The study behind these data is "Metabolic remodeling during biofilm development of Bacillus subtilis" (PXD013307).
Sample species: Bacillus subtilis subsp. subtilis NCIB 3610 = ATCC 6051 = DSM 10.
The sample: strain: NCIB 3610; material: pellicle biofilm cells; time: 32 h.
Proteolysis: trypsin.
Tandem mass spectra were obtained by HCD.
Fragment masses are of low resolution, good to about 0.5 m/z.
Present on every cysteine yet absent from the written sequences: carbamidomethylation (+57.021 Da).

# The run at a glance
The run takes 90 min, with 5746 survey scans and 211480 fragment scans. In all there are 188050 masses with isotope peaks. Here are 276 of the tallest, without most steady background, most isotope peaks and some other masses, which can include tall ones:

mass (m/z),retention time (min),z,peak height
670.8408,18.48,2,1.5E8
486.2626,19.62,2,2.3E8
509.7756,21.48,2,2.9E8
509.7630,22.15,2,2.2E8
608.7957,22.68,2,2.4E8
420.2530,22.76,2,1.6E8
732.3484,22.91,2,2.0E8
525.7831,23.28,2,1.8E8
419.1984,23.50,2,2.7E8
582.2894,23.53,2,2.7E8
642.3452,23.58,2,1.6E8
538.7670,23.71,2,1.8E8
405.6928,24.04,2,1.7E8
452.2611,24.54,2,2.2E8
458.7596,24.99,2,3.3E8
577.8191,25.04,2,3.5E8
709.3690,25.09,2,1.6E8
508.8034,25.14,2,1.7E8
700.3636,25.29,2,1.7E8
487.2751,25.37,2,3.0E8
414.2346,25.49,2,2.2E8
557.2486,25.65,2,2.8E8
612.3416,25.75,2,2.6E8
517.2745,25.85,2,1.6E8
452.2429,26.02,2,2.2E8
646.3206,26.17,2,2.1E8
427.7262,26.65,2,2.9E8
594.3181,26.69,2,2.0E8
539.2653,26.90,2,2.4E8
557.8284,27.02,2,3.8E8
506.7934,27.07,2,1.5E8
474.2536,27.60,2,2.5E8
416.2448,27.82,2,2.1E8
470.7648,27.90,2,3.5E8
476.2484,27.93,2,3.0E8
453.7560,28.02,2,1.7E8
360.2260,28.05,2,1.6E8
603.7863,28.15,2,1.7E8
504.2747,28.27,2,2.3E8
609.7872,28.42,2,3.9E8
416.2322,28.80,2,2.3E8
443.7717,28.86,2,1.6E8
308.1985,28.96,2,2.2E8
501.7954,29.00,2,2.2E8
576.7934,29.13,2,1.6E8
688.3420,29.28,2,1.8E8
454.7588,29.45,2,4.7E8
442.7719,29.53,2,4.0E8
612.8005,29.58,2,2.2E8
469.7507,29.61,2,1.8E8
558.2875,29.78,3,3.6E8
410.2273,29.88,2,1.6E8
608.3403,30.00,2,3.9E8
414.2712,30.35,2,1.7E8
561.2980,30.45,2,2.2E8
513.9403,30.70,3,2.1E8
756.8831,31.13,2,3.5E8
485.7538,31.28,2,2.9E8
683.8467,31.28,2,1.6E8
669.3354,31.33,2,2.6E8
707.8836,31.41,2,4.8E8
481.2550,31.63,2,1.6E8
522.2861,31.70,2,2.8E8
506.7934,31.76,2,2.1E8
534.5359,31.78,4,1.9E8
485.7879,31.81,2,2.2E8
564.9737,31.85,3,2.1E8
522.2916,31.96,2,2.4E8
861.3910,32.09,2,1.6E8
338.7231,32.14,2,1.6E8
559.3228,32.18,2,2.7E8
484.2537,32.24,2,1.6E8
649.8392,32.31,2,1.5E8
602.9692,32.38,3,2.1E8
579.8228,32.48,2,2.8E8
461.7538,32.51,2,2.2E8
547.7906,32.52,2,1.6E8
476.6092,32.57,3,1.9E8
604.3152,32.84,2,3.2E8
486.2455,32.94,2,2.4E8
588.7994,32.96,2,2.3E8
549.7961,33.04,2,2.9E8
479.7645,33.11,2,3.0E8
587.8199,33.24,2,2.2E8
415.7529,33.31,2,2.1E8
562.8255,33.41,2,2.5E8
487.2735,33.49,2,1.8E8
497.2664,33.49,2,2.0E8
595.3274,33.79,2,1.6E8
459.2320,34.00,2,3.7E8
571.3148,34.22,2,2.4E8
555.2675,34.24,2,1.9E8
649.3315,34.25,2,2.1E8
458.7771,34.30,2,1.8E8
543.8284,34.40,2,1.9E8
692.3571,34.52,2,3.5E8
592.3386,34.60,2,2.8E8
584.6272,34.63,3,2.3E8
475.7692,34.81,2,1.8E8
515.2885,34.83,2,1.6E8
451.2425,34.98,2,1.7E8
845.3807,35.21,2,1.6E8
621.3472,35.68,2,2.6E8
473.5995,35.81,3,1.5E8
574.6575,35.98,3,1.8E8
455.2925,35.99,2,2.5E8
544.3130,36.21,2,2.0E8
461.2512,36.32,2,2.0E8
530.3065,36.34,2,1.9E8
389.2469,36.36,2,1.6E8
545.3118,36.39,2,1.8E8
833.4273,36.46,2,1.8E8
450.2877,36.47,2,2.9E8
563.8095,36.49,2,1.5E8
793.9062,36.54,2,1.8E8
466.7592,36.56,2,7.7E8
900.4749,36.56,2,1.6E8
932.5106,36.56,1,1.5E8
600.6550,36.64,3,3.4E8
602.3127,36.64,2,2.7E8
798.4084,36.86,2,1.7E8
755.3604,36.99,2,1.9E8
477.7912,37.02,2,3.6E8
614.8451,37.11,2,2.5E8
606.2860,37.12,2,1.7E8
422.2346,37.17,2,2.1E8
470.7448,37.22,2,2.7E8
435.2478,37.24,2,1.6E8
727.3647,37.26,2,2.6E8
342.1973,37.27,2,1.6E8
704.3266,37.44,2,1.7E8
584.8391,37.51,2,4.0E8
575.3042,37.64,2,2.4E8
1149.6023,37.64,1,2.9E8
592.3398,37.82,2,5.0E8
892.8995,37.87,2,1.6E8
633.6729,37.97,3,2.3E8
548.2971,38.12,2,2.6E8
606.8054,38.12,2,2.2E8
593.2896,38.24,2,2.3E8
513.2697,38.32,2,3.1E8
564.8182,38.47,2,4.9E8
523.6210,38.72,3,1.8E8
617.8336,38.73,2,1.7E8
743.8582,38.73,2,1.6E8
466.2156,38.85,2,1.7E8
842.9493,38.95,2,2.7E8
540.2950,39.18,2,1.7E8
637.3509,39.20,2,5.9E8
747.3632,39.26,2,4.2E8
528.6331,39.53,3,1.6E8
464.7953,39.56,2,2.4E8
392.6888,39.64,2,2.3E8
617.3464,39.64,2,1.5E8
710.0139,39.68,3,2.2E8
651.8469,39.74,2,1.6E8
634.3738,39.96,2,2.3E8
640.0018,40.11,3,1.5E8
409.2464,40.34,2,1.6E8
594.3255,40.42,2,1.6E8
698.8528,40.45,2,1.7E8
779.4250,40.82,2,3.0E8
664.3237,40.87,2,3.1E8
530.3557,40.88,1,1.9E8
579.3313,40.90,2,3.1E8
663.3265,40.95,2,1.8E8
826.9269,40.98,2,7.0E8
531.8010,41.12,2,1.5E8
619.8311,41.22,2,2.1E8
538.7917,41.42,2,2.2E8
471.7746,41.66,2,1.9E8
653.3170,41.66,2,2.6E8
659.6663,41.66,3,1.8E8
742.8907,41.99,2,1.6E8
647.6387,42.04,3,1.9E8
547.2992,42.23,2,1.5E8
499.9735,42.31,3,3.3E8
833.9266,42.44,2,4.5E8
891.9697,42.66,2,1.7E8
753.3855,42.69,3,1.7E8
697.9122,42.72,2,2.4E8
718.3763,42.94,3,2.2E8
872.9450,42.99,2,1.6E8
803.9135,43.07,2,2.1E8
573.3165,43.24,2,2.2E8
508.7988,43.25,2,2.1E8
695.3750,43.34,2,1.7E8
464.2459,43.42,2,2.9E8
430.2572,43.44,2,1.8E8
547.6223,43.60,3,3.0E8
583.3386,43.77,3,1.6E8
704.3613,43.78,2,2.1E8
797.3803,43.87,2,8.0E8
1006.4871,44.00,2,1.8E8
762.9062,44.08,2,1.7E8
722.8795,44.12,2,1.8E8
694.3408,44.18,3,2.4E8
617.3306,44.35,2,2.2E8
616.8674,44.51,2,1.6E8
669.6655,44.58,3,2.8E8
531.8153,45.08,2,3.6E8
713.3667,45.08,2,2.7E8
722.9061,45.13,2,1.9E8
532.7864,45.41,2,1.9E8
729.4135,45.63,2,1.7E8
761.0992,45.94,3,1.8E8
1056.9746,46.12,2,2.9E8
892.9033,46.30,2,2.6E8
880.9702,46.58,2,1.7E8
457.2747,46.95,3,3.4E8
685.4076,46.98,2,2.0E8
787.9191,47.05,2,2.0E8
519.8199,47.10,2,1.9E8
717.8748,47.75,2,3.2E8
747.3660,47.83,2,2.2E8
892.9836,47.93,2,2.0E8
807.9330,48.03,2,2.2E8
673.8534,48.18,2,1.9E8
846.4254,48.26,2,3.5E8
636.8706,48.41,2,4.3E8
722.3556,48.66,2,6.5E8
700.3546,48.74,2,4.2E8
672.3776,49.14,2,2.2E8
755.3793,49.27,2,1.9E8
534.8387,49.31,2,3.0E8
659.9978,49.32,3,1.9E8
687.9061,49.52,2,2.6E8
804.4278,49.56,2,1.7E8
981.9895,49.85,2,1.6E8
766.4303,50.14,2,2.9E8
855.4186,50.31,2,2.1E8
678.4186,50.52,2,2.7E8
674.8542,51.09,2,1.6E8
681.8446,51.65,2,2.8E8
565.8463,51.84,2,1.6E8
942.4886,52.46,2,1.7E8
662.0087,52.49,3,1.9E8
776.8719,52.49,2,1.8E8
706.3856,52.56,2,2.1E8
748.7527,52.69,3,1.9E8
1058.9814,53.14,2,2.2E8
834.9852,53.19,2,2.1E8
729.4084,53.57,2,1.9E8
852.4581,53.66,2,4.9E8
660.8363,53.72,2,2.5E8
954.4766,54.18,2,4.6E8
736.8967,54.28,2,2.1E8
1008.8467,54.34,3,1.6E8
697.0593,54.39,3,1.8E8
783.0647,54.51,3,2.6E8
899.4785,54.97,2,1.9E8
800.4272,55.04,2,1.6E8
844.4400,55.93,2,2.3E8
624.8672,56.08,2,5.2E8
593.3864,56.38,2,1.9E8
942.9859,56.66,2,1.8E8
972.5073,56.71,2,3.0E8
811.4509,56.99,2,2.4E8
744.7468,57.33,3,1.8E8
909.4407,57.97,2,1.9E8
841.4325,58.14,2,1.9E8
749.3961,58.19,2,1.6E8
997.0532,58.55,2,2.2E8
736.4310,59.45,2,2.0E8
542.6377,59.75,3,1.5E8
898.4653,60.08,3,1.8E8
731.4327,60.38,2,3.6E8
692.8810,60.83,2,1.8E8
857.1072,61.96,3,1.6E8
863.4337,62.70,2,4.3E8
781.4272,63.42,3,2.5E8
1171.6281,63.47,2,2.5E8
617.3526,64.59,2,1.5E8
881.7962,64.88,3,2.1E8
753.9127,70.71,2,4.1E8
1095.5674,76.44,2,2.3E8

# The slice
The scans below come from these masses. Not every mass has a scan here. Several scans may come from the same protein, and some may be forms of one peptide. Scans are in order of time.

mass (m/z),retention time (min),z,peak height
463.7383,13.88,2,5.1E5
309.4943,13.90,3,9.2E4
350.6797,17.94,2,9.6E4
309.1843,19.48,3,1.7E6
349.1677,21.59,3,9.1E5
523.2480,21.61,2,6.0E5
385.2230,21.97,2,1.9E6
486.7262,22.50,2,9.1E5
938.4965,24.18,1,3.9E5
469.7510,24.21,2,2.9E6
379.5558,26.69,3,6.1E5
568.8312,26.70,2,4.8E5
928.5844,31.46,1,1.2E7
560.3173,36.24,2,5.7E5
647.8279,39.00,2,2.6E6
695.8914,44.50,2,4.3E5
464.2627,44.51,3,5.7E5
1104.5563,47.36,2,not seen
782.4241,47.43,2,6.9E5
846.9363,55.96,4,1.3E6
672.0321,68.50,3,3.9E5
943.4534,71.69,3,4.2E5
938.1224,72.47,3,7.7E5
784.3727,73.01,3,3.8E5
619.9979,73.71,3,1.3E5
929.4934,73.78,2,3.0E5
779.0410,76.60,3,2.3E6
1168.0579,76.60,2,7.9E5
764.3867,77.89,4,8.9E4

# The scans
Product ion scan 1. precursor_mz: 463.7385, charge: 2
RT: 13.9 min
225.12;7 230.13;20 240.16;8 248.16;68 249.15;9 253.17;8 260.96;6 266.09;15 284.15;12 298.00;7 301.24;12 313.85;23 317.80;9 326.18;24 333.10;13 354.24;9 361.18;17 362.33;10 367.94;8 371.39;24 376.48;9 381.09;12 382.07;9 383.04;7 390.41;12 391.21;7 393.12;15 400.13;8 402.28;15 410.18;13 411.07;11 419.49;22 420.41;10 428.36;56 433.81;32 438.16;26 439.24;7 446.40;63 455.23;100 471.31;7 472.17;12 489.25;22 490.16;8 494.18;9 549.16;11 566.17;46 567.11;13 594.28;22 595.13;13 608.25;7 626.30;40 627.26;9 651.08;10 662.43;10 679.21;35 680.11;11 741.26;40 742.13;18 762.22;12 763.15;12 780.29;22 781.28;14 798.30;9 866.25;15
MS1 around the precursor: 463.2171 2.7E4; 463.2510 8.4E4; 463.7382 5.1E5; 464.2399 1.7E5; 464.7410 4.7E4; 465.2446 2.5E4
Fragment annotation: y2+ +TK 248.16 | y3+ +I 361.18 | y4+ +Q 489.25 | y5+ +H 626.30 | y5++ 313.85 | y6+ +D 741.26 | y7++ +N 428.36 | b4+ 438.16 | b5+ +Q 566.17 | b6+ +I 679.21 | b7+ +T 780.29 | y2-H2O+ 230.13 | y4-H2O+ 471.31 | y5-H2O+ 608.25 | b5-NH3+ 549.16 | b7-H2O+ 762.22 | b4+ M+1 439.24 | y4+ M+1 490.16 | b5+ M+1 567.11 | y5+ M+1 627.26 | b6+ M+1 680.11 | y6+ M+1 742.13 | b7+ M+1 781.28
Match: ANDHQITK
ID confidence: 0.99
Other possibilities: nothing close

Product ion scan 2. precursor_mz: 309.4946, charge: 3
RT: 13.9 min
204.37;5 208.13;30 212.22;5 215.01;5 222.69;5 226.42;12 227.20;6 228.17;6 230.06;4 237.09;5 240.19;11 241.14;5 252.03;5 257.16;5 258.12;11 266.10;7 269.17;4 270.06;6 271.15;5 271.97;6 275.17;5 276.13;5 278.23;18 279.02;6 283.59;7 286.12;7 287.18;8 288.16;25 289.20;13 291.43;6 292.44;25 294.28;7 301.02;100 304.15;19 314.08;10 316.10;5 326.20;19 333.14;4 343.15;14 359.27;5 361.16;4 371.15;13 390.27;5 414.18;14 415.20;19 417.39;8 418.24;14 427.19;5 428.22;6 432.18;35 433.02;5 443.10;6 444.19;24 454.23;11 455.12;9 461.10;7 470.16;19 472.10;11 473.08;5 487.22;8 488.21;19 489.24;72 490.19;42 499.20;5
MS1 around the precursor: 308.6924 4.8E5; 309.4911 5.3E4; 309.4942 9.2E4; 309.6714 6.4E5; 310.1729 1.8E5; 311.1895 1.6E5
Fragment annotation: y3+ +ITK 361.16 | y4+ +Q 489.24 | y6++ +DH 371.15 | b3+ +AND 301.02
Match: ANDHQITK
ID confidence: 0.95
Other possibilities: nothing close

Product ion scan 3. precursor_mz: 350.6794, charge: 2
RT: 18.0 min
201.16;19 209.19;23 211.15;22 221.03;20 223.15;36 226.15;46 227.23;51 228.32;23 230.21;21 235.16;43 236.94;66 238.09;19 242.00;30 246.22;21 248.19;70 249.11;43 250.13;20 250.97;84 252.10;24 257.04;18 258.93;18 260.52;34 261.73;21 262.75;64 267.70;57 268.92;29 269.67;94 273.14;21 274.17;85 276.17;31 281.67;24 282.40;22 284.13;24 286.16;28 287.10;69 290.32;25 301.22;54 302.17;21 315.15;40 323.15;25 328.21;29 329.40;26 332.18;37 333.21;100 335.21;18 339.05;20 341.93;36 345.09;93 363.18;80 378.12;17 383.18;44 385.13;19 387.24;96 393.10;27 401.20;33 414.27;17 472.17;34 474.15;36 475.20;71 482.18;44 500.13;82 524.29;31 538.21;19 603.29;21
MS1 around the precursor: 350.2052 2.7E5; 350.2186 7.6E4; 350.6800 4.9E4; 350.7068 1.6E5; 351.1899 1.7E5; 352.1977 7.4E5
Fragment annotation: y3+ +PSA 274.17 | y5+ +TV 474.15 | b2+ +EP 227.23 | b3+ +T 328.21 | b5+ +VP 524.29 | b2-H2O+ 209.19 | precursor-H2O++ 341.93
Match: EPTVPSA
ID confidence: 0.25
Other possibilities: something else (prob. 0.75)

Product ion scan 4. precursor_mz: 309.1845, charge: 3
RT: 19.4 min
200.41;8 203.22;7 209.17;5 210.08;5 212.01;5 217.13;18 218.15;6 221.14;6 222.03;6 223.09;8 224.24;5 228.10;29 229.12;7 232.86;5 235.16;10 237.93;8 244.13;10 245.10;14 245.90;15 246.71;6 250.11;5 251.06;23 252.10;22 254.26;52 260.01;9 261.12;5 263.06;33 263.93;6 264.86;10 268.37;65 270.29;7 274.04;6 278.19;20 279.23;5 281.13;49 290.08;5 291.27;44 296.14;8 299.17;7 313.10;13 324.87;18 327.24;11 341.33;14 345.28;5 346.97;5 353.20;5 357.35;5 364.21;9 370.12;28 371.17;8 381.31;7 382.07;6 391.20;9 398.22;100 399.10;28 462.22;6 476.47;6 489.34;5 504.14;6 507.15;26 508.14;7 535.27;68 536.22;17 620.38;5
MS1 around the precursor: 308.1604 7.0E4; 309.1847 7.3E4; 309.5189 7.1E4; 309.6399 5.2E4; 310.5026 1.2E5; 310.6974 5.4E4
Fragment annotation: y2+ +MK 278.19 | y3+ +L 391.20 | y4++ +H 264.86 | b2+ +RA 228.10 | b4+ +LG 398.22 | b5+ +H 535.27 | b5++ 268.37 | b6++ +L 324.87 | b3+ or y6-NH3++ 341.33 | b4+ M+1 399.10 | b5+ M+1 536.22
Match: RALGHLMK
ID confidence: 0.99
Other possibilities: nothing close

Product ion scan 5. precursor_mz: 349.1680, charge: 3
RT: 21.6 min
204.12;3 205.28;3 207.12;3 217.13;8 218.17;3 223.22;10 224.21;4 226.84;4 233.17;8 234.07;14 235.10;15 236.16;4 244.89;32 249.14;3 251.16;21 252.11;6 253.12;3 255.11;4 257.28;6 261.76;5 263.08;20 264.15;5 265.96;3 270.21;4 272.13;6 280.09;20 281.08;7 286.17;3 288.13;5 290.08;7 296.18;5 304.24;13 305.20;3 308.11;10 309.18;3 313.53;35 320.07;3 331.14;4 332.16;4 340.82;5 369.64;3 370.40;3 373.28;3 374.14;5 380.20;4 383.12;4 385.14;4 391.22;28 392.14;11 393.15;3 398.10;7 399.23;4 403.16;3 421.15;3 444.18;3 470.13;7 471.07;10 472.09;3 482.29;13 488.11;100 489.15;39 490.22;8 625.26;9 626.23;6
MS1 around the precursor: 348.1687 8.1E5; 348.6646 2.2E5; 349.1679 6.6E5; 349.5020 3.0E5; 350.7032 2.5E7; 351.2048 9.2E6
Fragment annotation: y2+ +ER 304.24 | y3+ +S 391.22 | y4+ +P 488.11 | y4++ 244.89 | y5+ +H 625.26 | y5++ 313.53 | b2+ +CF 308.11 | b3+ +I 421.15 | y2-H2O+ 286.17 | a2+ or b4++ 280.09 | y4+ M+1 489.15
Match: CFIHPSER
ID confidence: 0.99
Other possibilities: nothing close

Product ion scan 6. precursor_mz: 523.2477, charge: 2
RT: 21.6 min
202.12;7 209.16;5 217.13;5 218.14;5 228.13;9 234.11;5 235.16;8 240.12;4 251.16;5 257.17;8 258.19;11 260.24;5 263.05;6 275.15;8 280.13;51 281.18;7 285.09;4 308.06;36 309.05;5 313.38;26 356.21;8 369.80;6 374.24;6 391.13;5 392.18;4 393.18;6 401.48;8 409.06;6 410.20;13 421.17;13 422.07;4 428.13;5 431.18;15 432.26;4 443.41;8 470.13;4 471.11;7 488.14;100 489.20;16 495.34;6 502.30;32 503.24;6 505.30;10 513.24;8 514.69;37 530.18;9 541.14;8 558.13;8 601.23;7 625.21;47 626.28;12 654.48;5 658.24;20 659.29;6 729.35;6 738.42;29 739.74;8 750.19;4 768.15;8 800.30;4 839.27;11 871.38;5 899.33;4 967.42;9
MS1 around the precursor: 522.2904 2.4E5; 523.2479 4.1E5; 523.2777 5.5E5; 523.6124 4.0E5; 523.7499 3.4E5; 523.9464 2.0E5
The same neutral mass as scan 5, in a different charge state and at about the same time. Shared peaks include that scan's b2+, b3+, y3+, y4+, y5+ and y5++.
Fragment annotation: y3+ +SER 391.13 | y4+ +P 488.14 | y5+ +H 625.21 | y5++ 313.38 | y6+ +I 738.42 | y7++ +F 443.41 | b2+ +CF 308.06 | b3+ +I 421.17 | b4+ +H 558.13 | b7+ +PSE 871.38 | y4-H2O+ 470.13 | y4-NH3+ 471.11 | a2+ 280.13 | a3+ 393.18 | a4+ 530.18 | b3+ M+1 422.07 | y4+ M+1 489.20 | y5+ M+1 626.28
Match: CFIHPSER
ID confidence: 0.99
Other possibilities: nothing close

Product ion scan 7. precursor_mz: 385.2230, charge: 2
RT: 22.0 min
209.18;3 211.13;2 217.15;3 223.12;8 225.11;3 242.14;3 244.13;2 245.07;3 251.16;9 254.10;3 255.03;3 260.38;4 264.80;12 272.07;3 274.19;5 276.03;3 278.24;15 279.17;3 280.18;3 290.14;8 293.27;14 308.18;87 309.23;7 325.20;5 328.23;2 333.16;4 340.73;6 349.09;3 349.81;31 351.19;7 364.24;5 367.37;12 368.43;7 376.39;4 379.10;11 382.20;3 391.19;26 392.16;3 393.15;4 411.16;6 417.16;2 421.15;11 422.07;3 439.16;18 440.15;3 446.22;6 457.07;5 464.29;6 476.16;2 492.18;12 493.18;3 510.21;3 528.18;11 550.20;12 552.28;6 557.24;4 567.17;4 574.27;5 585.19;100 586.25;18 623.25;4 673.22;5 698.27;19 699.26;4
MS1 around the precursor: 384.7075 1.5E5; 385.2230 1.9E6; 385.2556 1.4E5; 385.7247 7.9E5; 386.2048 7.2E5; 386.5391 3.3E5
Compared with scan 4, this peptide measures about 156.10 Da lighter. The peaks in common include scan 4's y2+, y3+ and y4++. Shifted by that mass: that scan's b4+ to 242.14 (b3+ here), b5+ to 379.10 (b4+ here).
Fragment annotation: y2+ +MK 278.24 | y3+ +L 391.19 | y4+ +H 528.18 | y4++ 264.80 | y5+ +G 585.19 | y5++ 293.27 | y6+ +L 698.27 | y6++ 349.81 | b3+ +ALG 242.14 | b4+ +H 379.10 | b5+ +L 492.18 | b6+ +M 623.25 | y3+ M+1 392.16 | b5+ M+1 493.18 | y5+ M+1 586.25 | y6+ M+1 699.26
Match: ALGHLMK
ID confidence: 0.99
Other possibilities: nothing close

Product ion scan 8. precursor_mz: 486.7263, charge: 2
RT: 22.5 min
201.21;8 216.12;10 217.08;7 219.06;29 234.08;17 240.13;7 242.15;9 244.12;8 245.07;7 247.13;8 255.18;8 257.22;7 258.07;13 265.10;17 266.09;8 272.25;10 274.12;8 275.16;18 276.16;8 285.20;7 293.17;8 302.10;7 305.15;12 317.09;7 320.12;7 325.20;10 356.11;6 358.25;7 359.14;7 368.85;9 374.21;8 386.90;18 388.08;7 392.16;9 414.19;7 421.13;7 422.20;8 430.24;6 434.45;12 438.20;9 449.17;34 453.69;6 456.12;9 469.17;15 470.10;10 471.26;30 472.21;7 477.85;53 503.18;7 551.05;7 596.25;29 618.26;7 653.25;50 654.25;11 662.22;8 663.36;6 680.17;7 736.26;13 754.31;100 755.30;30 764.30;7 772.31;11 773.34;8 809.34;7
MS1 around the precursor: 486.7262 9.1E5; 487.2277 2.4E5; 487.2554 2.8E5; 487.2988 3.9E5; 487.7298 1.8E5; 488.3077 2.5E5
Fragment annotation: y2+ +SK 234.08 | y3+ +A 305.15 | y4+ +S 392.16 | y5+ +G 449.17 | y6+ +F 596.25 | y7+ +G 653.25 | y8+ +T 754.31 | b2+ +SM 219.06 | b3+ +T 320.12 | y4-H2O+ 374.21 | b3-H2O+ 302.10 | y2-H2O+ or y5-H2O++ 216.12 | precursor-H2O++ 477.85 | y7+ M+1 654.25 | y8+ M+1 755.30
Match: SMTGFGSASK
ID confidence: 0.99
Other possibilities: nothing close

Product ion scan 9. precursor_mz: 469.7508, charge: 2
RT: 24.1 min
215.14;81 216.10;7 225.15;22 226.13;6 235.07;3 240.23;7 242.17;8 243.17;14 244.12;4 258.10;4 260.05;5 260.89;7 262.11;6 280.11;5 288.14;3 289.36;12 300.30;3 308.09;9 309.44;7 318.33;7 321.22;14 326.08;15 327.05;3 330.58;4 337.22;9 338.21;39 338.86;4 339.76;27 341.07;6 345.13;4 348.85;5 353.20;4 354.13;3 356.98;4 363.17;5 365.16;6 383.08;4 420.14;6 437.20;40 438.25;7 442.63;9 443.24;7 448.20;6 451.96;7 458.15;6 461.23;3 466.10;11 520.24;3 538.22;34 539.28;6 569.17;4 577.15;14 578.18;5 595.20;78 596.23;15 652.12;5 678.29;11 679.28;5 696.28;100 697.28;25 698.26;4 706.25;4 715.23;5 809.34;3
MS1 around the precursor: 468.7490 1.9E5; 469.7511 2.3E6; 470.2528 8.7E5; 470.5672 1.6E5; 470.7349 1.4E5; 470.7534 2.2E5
Fragment annotation: y2+ +YR 338.21 | y3+ +V 437.20 | y4+ +T 538.22 | y5+ +G 595.20 | y6+ +T 696.28 | y7+ +L 809.34 | b2+ +EL 243.17 | y3-NH3+ 420.14 | y4-H2O+ 520.24 | y6-H2O+ 678.29 | y6-H2O++ 339.76 | b2-H2O+ 225.15 | b3-H2O+ 326.08 | b4-H2O+ 383.08 | a2+ 215.14 | y3+ M+1 438.25 | y4+ M+1 539.28 | y5+ M+1 596.23 | y6+ M+1 697.28
Match: ELTGTVYR
ID confidence: 0.99
Other possibilities: nothing close

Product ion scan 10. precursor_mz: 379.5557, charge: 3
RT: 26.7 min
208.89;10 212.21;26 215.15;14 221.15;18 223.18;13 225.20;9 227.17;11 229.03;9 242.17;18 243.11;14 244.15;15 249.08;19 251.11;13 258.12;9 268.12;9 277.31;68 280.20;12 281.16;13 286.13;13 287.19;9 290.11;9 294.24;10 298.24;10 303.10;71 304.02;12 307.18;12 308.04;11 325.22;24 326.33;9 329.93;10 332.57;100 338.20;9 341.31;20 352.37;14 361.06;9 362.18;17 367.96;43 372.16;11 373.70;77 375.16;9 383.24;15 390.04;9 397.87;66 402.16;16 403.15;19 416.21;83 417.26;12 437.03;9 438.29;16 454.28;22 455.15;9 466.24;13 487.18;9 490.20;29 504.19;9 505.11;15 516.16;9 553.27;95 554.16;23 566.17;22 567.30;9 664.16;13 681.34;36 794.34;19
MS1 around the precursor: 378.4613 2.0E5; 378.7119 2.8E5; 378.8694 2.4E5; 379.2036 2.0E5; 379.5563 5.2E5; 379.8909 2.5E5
Fragment annotation: y2+ +QR 303.10 | y3+ +I 416.21 | y4+ +H 553.27 | y4++ 277.31 | y5+ +Q 681.34 | y5++ 341.31 | y6+ +L 794.34 | y6++ 397.87 | y7++ +I 454.28 | y2-NH3+ 286.13 | precursor-H2O+++ 373.70 | y3+ M+1 417.26 | y4+ M+1 554.16
Match: QTILQHIQR
ID confidence: 0.99
Other possibilities: nothing close

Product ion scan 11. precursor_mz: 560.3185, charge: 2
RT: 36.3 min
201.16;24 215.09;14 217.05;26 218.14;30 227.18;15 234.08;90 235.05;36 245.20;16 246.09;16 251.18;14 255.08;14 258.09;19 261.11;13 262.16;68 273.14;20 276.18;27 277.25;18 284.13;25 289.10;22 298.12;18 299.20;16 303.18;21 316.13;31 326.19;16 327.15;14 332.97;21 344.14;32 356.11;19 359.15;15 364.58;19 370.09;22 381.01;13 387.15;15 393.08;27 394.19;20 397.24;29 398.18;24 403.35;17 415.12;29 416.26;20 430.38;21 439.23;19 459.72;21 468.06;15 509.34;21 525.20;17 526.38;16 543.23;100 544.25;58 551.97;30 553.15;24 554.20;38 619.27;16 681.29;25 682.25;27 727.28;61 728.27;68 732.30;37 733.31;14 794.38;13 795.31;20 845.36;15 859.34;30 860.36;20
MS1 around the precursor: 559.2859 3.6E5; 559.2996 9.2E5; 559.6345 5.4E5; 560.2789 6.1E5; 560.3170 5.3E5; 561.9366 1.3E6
Compared with scan 10, the neutral mass is about 17.02 Da lighter. The peaks in common include that scan's y2+, y5+ and y6+.
Fragment annotation: y2+ +QR 303.18 | y5+ +QHI 681.29 | y6+ +L 794.38 | b3+ +(pyro)-QTI 326.19 | b4+ +L 439.23 | a3+ 298.12
Match: (pyro)-QTILQHIQR
ID confidence: 0.90
Other possibilities: nothing close

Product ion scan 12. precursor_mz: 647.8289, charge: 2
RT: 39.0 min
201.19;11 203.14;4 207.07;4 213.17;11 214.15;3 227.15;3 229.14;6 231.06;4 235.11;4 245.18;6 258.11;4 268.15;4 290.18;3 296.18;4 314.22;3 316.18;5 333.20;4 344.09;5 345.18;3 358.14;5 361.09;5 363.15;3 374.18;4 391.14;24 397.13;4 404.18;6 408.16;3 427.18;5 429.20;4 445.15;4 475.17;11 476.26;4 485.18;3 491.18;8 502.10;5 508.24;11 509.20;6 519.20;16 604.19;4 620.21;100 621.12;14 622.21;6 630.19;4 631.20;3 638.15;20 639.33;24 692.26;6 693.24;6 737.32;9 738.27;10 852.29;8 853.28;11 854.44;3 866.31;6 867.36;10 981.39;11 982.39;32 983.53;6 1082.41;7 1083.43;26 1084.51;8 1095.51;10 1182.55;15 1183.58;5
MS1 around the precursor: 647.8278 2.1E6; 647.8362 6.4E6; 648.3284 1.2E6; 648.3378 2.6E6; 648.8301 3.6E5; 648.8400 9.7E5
Fragment annotation: y2+ +DR 290.18 | y3+ +A 361.09 | y4+ +F 508.24 | y6+ +AI 692.26 | y7+ +C 852.29 | y8+ +E 981.39 | y9+ +T 1082.41 | b2+ +LV 213.17 | b3+ +T 314.22 | y3-NH3+ 344.09 | y5-NH3+ 604.19 | b3-H2O+ 296.18 | y4-NH3+ or y8++ 491.18
Match: LVTECAIFADR
ID confidence: 0.99
Other possibilities: nothing close

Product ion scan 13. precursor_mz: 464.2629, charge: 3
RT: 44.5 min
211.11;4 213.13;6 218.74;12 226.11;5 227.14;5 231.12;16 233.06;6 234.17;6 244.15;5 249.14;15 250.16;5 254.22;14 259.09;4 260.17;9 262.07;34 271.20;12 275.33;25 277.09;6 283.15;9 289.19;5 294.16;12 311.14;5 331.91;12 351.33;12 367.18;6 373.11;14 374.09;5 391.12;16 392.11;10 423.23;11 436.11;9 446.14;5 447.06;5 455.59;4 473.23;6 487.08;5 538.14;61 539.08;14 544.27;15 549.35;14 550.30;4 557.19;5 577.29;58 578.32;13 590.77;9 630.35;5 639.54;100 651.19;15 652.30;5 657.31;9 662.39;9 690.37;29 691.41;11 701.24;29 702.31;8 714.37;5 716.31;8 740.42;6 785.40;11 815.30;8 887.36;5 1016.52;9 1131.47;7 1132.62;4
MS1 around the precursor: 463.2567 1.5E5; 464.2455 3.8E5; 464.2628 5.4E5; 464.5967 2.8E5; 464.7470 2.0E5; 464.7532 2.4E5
Fragment annotation: y2+ +DK 262.07 | y3+ +E 391.12 | y4+ +F 538.14 | y5+ +Y 701.24 | y5++ 351.33 | y9++ 590.77 | y10++ +P 639.54 | b2+ +LP 211.11 | b3+ +R 367.18 | b5+ +PL 577.29 | b5++ 289.19 | b6+ +L 690.37 | y2-H2O+ 244.15 | y3-H2O+ 373.11 | y10-H2O++ 630.35 | b4-H2O+ 446.14 | y4+ M+1 539.08 | b5+ M+1 578.32 | b6+ M+1 691.41 | y5+ M+1 702.31
Match: LPRPLLYFEDK
ID confidence: 0.99
Other possibilities: nothing close

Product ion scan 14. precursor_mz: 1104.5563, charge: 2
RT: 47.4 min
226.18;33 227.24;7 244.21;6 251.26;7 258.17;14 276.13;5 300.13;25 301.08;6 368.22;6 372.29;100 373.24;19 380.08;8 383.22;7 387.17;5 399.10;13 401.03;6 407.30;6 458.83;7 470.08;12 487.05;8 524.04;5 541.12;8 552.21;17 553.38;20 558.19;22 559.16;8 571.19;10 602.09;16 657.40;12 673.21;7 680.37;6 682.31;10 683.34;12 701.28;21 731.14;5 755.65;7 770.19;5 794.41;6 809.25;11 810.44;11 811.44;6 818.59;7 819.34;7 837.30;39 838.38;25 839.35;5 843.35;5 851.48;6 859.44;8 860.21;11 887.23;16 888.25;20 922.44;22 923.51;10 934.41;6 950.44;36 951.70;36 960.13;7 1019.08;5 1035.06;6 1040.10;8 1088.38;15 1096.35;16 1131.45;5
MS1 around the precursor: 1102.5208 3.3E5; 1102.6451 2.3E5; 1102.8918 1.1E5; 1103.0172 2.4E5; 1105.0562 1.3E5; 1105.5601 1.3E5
Fragment annotation: y3+ +PQK 372.29 | y4+ +W 558.19 | y5+ +V 657.40 | b3+ +DAL 300.13 | b4+ +V 399.10 | b5+ +A 470.08 | b6+ +T 571.19 | b8+ +EH 837.30 | b9+ +L 950.44 | y2-NH3+ 258.17 | y4-NH3+ 541.12 | b6-H2O+ 553.38 | b7-H2O+ 682.31 | a8+ 809.25 | a9+ 922.44 | y3+ M+1 373.24 | y4+ M+1 559.16 | b8+ M+1 838.38
Match: DALVATEHLPPYEDVWPQK
ID confidence: 0.99
Other possibilities: nothing close

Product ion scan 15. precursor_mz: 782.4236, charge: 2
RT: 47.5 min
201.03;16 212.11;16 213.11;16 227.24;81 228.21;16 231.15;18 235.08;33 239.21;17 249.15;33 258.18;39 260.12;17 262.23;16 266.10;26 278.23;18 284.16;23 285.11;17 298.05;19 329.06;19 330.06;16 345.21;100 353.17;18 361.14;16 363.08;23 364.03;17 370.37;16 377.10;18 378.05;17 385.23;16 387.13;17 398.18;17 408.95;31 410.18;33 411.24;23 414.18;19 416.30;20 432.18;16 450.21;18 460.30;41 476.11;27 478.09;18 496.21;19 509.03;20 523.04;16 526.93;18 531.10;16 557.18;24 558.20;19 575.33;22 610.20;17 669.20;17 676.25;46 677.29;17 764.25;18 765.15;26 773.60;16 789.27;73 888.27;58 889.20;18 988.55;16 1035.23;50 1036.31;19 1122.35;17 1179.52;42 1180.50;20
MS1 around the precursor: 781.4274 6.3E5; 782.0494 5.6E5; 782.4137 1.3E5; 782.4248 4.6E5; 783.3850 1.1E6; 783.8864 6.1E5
Fragment annotation: y3+ +GIR 345.21 | y4+ +D 460.30 | y5+ +D 575.33 | y7+ +IT 789.27 | y8+ +V 888.27 | y9+ +F 1035.23 | y10+ +S 1122.35 | y11+ +G 1179.52 | b2+ +LI 227.24 | b3+ +A 298.05 | b4+ +S 385.23 | y5-H2O+ 557.18 | a5+ 414.18 | y6+ or b7+ 676.25 | precursor-H2O++ 773.60 | y8+ M+1 889.20 | y9+ M+1 1036.31 | y11+ M+1 1180.50
Match: LIASGSFVITDDGIR
ID confidence: 0.99
Other possibilities: nothing close

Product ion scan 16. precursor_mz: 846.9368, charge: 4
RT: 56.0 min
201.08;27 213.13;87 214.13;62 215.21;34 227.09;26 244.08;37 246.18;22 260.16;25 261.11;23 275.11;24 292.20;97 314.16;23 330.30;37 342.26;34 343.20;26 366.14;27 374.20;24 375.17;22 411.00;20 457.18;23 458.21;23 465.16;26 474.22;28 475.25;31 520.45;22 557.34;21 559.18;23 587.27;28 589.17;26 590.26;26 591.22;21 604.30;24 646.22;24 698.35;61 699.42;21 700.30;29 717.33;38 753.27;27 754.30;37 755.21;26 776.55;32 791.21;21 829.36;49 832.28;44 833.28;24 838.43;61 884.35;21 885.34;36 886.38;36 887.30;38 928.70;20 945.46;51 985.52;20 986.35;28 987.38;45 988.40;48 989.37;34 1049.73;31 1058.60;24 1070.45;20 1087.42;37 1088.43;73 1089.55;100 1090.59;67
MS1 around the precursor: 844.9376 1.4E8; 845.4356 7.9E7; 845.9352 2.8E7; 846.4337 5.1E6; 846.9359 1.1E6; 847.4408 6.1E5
Fragment annotation: y2+ +VK 246.18 | y6+ 646.22 | y7+ +A 717.33 | y8+ +D 832.28 | y9+ +I 945.46 | y10+ +I 1058.60 | y18++ 985.52 | b3+ +LDH 366.14 | b4+ +V 465.16 | b7+ +VQV 791.21 | b14++ 829.36 | b15++ +D 887.30 | b20+++ 776.55 | y5-H2O+ 557.34 | y7-NH3+ 700.30 | a2+ 201.08 | y8+ M+1 833.28
Match: LDHVVQVHEEQTQNDKLEALIIDAAEEAVK
ID confidence: 0.90
Other possibilities: nothing close

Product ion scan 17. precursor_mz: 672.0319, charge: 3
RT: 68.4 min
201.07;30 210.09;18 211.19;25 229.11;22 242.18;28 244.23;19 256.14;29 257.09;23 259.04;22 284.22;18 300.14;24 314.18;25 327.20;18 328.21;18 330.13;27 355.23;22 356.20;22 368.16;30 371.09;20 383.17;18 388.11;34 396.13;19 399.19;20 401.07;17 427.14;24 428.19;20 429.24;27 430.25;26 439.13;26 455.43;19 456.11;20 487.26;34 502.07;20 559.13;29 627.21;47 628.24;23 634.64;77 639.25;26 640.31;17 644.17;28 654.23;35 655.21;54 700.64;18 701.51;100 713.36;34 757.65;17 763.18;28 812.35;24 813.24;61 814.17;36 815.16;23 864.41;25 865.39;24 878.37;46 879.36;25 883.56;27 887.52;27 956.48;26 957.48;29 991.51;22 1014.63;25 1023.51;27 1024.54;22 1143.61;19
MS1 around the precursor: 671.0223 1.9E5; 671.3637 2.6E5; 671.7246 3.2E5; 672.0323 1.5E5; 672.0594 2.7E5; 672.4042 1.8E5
Fragment annotation: y4+ 388.11 | y5+ +V 487.26 | y5++ 244.23 | y8+ +DEF 878.37 | y9+ +L 991.51 | b3+ +RLE 399.19 | b5+ +ID 627.21 | b5++ 314.18 | b6+ +W 813.24 | b8+ +PL 1023.51 | a2+ 242.18 | y4-NH3+ or a3+ 371.09 | b5+ M+1 628.24 | b6+ M+1 814.17 | y8+ M+1 879.36 | b8+ M+1 1024.54
Match: RLEIDWPLLDEFVAAAR
ID confidence: 0.99
Other possibilities: nothing close

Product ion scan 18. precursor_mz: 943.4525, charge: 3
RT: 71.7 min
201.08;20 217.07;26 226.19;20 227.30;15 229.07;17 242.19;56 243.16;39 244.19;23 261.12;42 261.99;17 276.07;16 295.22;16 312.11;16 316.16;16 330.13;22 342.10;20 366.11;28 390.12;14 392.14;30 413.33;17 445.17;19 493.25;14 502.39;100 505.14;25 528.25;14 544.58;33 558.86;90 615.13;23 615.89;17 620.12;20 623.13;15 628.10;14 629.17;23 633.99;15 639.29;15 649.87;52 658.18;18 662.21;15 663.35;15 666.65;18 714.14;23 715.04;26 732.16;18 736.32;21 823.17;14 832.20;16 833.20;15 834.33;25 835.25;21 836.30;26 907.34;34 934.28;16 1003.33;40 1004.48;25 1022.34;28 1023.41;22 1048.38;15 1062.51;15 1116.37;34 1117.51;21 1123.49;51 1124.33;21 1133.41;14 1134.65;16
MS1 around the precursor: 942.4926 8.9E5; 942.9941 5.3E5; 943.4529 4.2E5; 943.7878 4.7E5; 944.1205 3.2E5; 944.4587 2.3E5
Fragment annotation: y2+ +NK 261.12 | y3+ +M 392.14 | y4+ +L 505.14 | y5+ +D 620.12 | y7+ +SE 836.30 | y8+ +A 907.34 | y9+ +D 1022.34 | y10+ +T 1123.49 | b3+ +M(ox)FA 366.11 | b6+ +KPA 662.21 | b9+ +PED 1003.33 | b9++ 502.39 | b10+ +I 1116.37 | b10++ 558.86 | b12-H2O++ 649.87 | b9+ M+1 1004.48 | y9+ M+1 1023.41 | b10+ M+1 1117.51 | y10+ M+1 1124.33
Match: M(ox)FAKPAPEDIISELFTDASEDLMNK
ID confidence: 0.99
Other possibilities: nothing close

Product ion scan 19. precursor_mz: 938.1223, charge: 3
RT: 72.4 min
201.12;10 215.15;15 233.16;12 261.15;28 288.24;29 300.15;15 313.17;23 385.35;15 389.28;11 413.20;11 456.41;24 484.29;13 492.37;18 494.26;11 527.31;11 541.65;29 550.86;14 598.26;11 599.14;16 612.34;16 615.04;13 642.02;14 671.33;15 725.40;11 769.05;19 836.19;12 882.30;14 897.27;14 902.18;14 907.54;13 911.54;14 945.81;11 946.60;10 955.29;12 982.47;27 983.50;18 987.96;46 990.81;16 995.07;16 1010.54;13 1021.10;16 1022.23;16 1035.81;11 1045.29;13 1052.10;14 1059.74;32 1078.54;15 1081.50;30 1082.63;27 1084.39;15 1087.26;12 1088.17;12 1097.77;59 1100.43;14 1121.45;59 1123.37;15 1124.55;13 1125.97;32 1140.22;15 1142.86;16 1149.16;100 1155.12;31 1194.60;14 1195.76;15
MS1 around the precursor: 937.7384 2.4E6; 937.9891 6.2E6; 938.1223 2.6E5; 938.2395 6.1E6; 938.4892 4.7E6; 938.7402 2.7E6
Compared with scan 18, this peptide measures about 15.99 Da lighter. Recurring here: that scan's y2+, y7+, y8+ and y10+. Shifted by that mass, divided by the ion's charge: that scan's b9++ to 494.26, b10+ to 1100.43, b10++ to 550.86.
Fragment annotation: y2+ +NK 261.15 | y7+ 836.19 | y8+ +A 907.54 | y10+ +TD 1123.37 | y18++ 1035.81 | y19++ +P 1084.39 | b5++ 288.24 | b9++ 494.26 | b10+ +I 1100.43 | b10++ 550.86 | b7-H2O+ 725.40 | b12-H2O++ 642.02 | y10+ M+1 1124.55
Match: MFAKPAPEDIISELFTDASEDLMNK
ID confidence: 0.90
Other possibilities: nothing close

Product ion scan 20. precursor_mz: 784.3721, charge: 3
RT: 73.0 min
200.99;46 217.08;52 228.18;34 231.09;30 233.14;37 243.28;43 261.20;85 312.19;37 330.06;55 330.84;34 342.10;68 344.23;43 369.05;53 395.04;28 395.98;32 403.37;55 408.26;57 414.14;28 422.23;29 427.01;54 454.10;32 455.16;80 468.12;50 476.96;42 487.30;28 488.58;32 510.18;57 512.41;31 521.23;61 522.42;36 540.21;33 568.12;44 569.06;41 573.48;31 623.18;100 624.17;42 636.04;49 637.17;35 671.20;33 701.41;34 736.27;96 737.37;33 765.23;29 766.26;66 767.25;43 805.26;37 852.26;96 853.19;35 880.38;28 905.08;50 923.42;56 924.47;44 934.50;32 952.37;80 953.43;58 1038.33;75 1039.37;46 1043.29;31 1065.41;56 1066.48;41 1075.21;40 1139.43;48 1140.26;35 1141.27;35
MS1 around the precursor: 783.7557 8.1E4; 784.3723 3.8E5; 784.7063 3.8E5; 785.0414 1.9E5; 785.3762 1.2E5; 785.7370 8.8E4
Fragment annotation: y4+ 521.23 | y6+ +ED 765.23 | y7+ +S 852.26 | y8+ +A 923.42 | y9+ +D 1038.33 | y10+ +T 1139.43 | y18++ 1043.29 | b4+ 395.04 | b5+ +D 510.18 | b6+ +I 623.18 | b7+ +I 736.27 | b9+ +SE 952.37 | b10+ +L 1065.41 | y2+ or y4++ 261.20 | b6+ M+1 624.17 | b7+ M+1 737.37 | y7+ M+1 853.19 | b9+ M+1 953.43 | y9+ M+1 1039.37 | b10+ M+1 1066.48 | y10+ M+1 1140.26
Match: PAPEDIISELFTDASEDLM(ox)NK
ID confidence: 0.99
Other possibilities: nothing close

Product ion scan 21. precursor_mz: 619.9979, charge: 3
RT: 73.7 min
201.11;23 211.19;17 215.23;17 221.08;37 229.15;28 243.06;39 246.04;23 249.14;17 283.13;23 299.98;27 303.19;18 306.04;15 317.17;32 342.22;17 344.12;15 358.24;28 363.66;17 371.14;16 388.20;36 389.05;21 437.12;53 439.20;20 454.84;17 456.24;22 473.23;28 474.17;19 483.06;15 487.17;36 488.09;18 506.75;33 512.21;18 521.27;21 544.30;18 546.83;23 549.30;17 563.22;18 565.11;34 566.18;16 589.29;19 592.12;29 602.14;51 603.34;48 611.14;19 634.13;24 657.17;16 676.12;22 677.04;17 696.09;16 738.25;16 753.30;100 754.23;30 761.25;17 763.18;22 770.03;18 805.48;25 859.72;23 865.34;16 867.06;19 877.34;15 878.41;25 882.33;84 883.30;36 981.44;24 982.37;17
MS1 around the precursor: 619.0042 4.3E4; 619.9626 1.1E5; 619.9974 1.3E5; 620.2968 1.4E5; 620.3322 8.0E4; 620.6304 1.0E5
Relative to scan 17, this peptide measures about 156.10 Da lighter. Recurring here: that scan's y4+, y5+ and y8+. Shifted by that mass: scan 17's b3+ to 243.06 (b2+ here), b6+ to 657.17 (b5+ here).
Fragment annotation: y2+ +AR 246.04 | y3+ +A 317.17 | y4+ +A 388.20 | y5+ +V 487.17 | y6+ +F 634.13 | y7+ +E 763.18 | y8+ +D 878.41 | b2+ +LE 243.06 | b5+ +IDW 657.17 | y4-NH3+ 371.14
Match: LEIDWPLLDEFVAAAR
ID confidence: 0.99
Other possibilities: nothing close

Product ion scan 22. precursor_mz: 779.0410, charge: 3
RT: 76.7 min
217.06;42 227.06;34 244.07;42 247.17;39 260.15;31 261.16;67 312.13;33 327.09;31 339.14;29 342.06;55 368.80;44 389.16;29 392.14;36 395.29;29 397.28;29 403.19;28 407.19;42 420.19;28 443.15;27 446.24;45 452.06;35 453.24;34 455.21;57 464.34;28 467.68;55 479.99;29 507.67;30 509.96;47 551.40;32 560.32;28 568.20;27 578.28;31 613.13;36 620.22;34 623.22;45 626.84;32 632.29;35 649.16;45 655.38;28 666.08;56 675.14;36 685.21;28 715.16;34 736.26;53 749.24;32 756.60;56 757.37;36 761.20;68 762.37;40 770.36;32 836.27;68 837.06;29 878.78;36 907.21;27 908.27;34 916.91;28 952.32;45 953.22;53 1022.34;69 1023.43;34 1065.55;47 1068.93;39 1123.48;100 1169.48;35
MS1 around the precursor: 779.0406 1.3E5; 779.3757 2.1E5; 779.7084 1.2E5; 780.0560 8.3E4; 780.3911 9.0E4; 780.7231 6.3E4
Compared with scan 20, this peptide measures about 15.99 Da lighter. Recurring here: that scan's b4+, b6+, b7+, b9+ and b10+. Shifted by that mass: that scan's y6+ to 749.24, y7+ to 836.27, y8+ to 907.21, y9+ to 1022.34, y10+ to 1123.48.
Fragment annotation: y2+ +NK 261.16 | y3+ +M 392.14 | y5+ +DL 620.22 | y6+ +E 749.24 | y7+ +S 836.27 | y8+ +A 907.21 | y9+ +D 1022.34 | y10+ +T 1123.48 | y13++ +ELF 756.60 | b4+ 395.29 | b6+ +DI 623.22 | b7+ +I 736.26 | b9+ +SE 952.32 | b10+ +L 1065.55 | b13++ +FTD 715.16 | y9+ M+1 1023.43
Match: PAPEDIISELFTDASEDLMNK
ID confidence: 0.99
Other possibilities: nothing close

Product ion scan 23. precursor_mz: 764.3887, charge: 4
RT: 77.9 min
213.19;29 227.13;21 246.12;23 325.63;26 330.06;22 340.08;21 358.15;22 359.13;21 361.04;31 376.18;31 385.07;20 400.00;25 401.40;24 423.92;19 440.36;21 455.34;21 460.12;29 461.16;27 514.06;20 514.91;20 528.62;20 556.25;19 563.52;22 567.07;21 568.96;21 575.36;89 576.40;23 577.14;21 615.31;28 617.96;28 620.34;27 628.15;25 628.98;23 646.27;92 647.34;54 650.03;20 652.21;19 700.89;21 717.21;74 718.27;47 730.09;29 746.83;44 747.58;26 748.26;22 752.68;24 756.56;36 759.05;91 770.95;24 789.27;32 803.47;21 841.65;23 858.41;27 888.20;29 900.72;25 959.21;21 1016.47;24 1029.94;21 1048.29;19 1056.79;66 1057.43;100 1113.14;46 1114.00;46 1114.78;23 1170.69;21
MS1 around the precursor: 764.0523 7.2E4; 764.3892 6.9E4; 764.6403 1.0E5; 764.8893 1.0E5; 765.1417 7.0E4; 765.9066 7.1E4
Fragment annotation: y3+ +VSR 361.04 | y4+ +V 460.12 | y5+ +D 575.36 | y6+ +A 646.27 | y7+ +A 717.21 | y13++ 730.09 | b9++ 563.52 | b17++ 1056.79 | b18++ +L 1113.14 | y5+ M+1 576.40
Match: DCLMHIDQLEELVRETELLAADVVSR
ID confidence: 0.90
Other possibilities: nothing close

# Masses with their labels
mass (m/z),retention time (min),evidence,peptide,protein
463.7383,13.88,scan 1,ANDHQITK,yloC
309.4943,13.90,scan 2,ANDHQITK,yloC
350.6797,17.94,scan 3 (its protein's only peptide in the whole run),EPTVPSA (only a guess),"yefB, if the peptide is right (rests on one peptide)"
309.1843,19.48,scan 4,RALGHLMK,yitL
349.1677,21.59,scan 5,CFIHPSER,yitL
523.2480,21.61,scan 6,CFIHPSER,yitL
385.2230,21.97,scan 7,ALGHLMK,yitL
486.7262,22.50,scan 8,SMTGFGSASK,yloC
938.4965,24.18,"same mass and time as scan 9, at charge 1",ELTGTVYR,yitL
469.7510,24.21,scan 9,ELTGTVYR,yitL
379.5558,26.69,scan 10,QTILQHIQR,yloC
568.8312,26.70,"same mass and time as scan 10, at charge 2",QTILQHIQR,yloC
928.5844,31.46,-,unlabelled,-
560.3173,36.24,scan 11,(pyro)-QTILQHIQR,yloC
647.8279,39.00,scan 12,LVTECAIFADR,yloC
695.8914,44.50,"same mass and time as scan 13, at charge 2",LPRPLLYFEDK,yloC
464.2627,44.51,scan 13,LPRPLLYFEDK,yloC
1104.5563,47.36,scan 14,DALVATEHLPPYEDVWPQK,yitL
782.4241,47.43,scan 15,LIASGSFVITDDGIR,yitL
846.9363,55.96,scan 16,LDHVVQVHEEQTQNDKLEALIIDAAEEAVK,yloC
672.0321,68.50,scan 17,RLEIDWPLLDEFVAAAR,yloC
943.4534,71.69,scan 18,M(ox)FAKPAPEDIISELFTDASEDLMNK,yitL
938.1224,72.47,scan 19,MFAKPAPEDIISELFTDASEDLMNK,yitL
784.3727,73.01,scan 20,PAPEDIISELFTDASEDLM(ox)NK,yitL
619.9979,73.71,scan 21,LEIDWPLLDEFVAAAR,yloC
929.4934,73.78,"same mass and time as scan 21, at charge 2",LEIDWPLLDEFVAAAR,yloC
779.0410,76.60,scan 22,PAPEDIISELFTDASEDLMNK,yitL
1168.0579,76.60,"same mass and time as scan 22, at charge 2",PAPEDIISELFTDASEDLMNK,yitL
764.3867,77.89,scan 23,DCLMHIDQLEELVRETELLAADVVSR,yloC

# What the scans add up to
- Scans 1, 2, 8, 10, 11, 12, 13, 16, 17, 21 and 23: 9 peptides of Endoribonuclease YloC (yloC, O34441). These scans cover residues 4-13, 38-48, 51-59, 77-93, 113-142, 158-183, 205-215 and 264-271 of its 291 residues.
- Scans 4, 5, 6, 7, 9, 14, 15, 18, 19, 20 and 22: 8 peptides of Uncharacterized protein YitL (yitL, O06747). These scans cover residues 110-128, 144-199 and 276-283 of its 298 residues.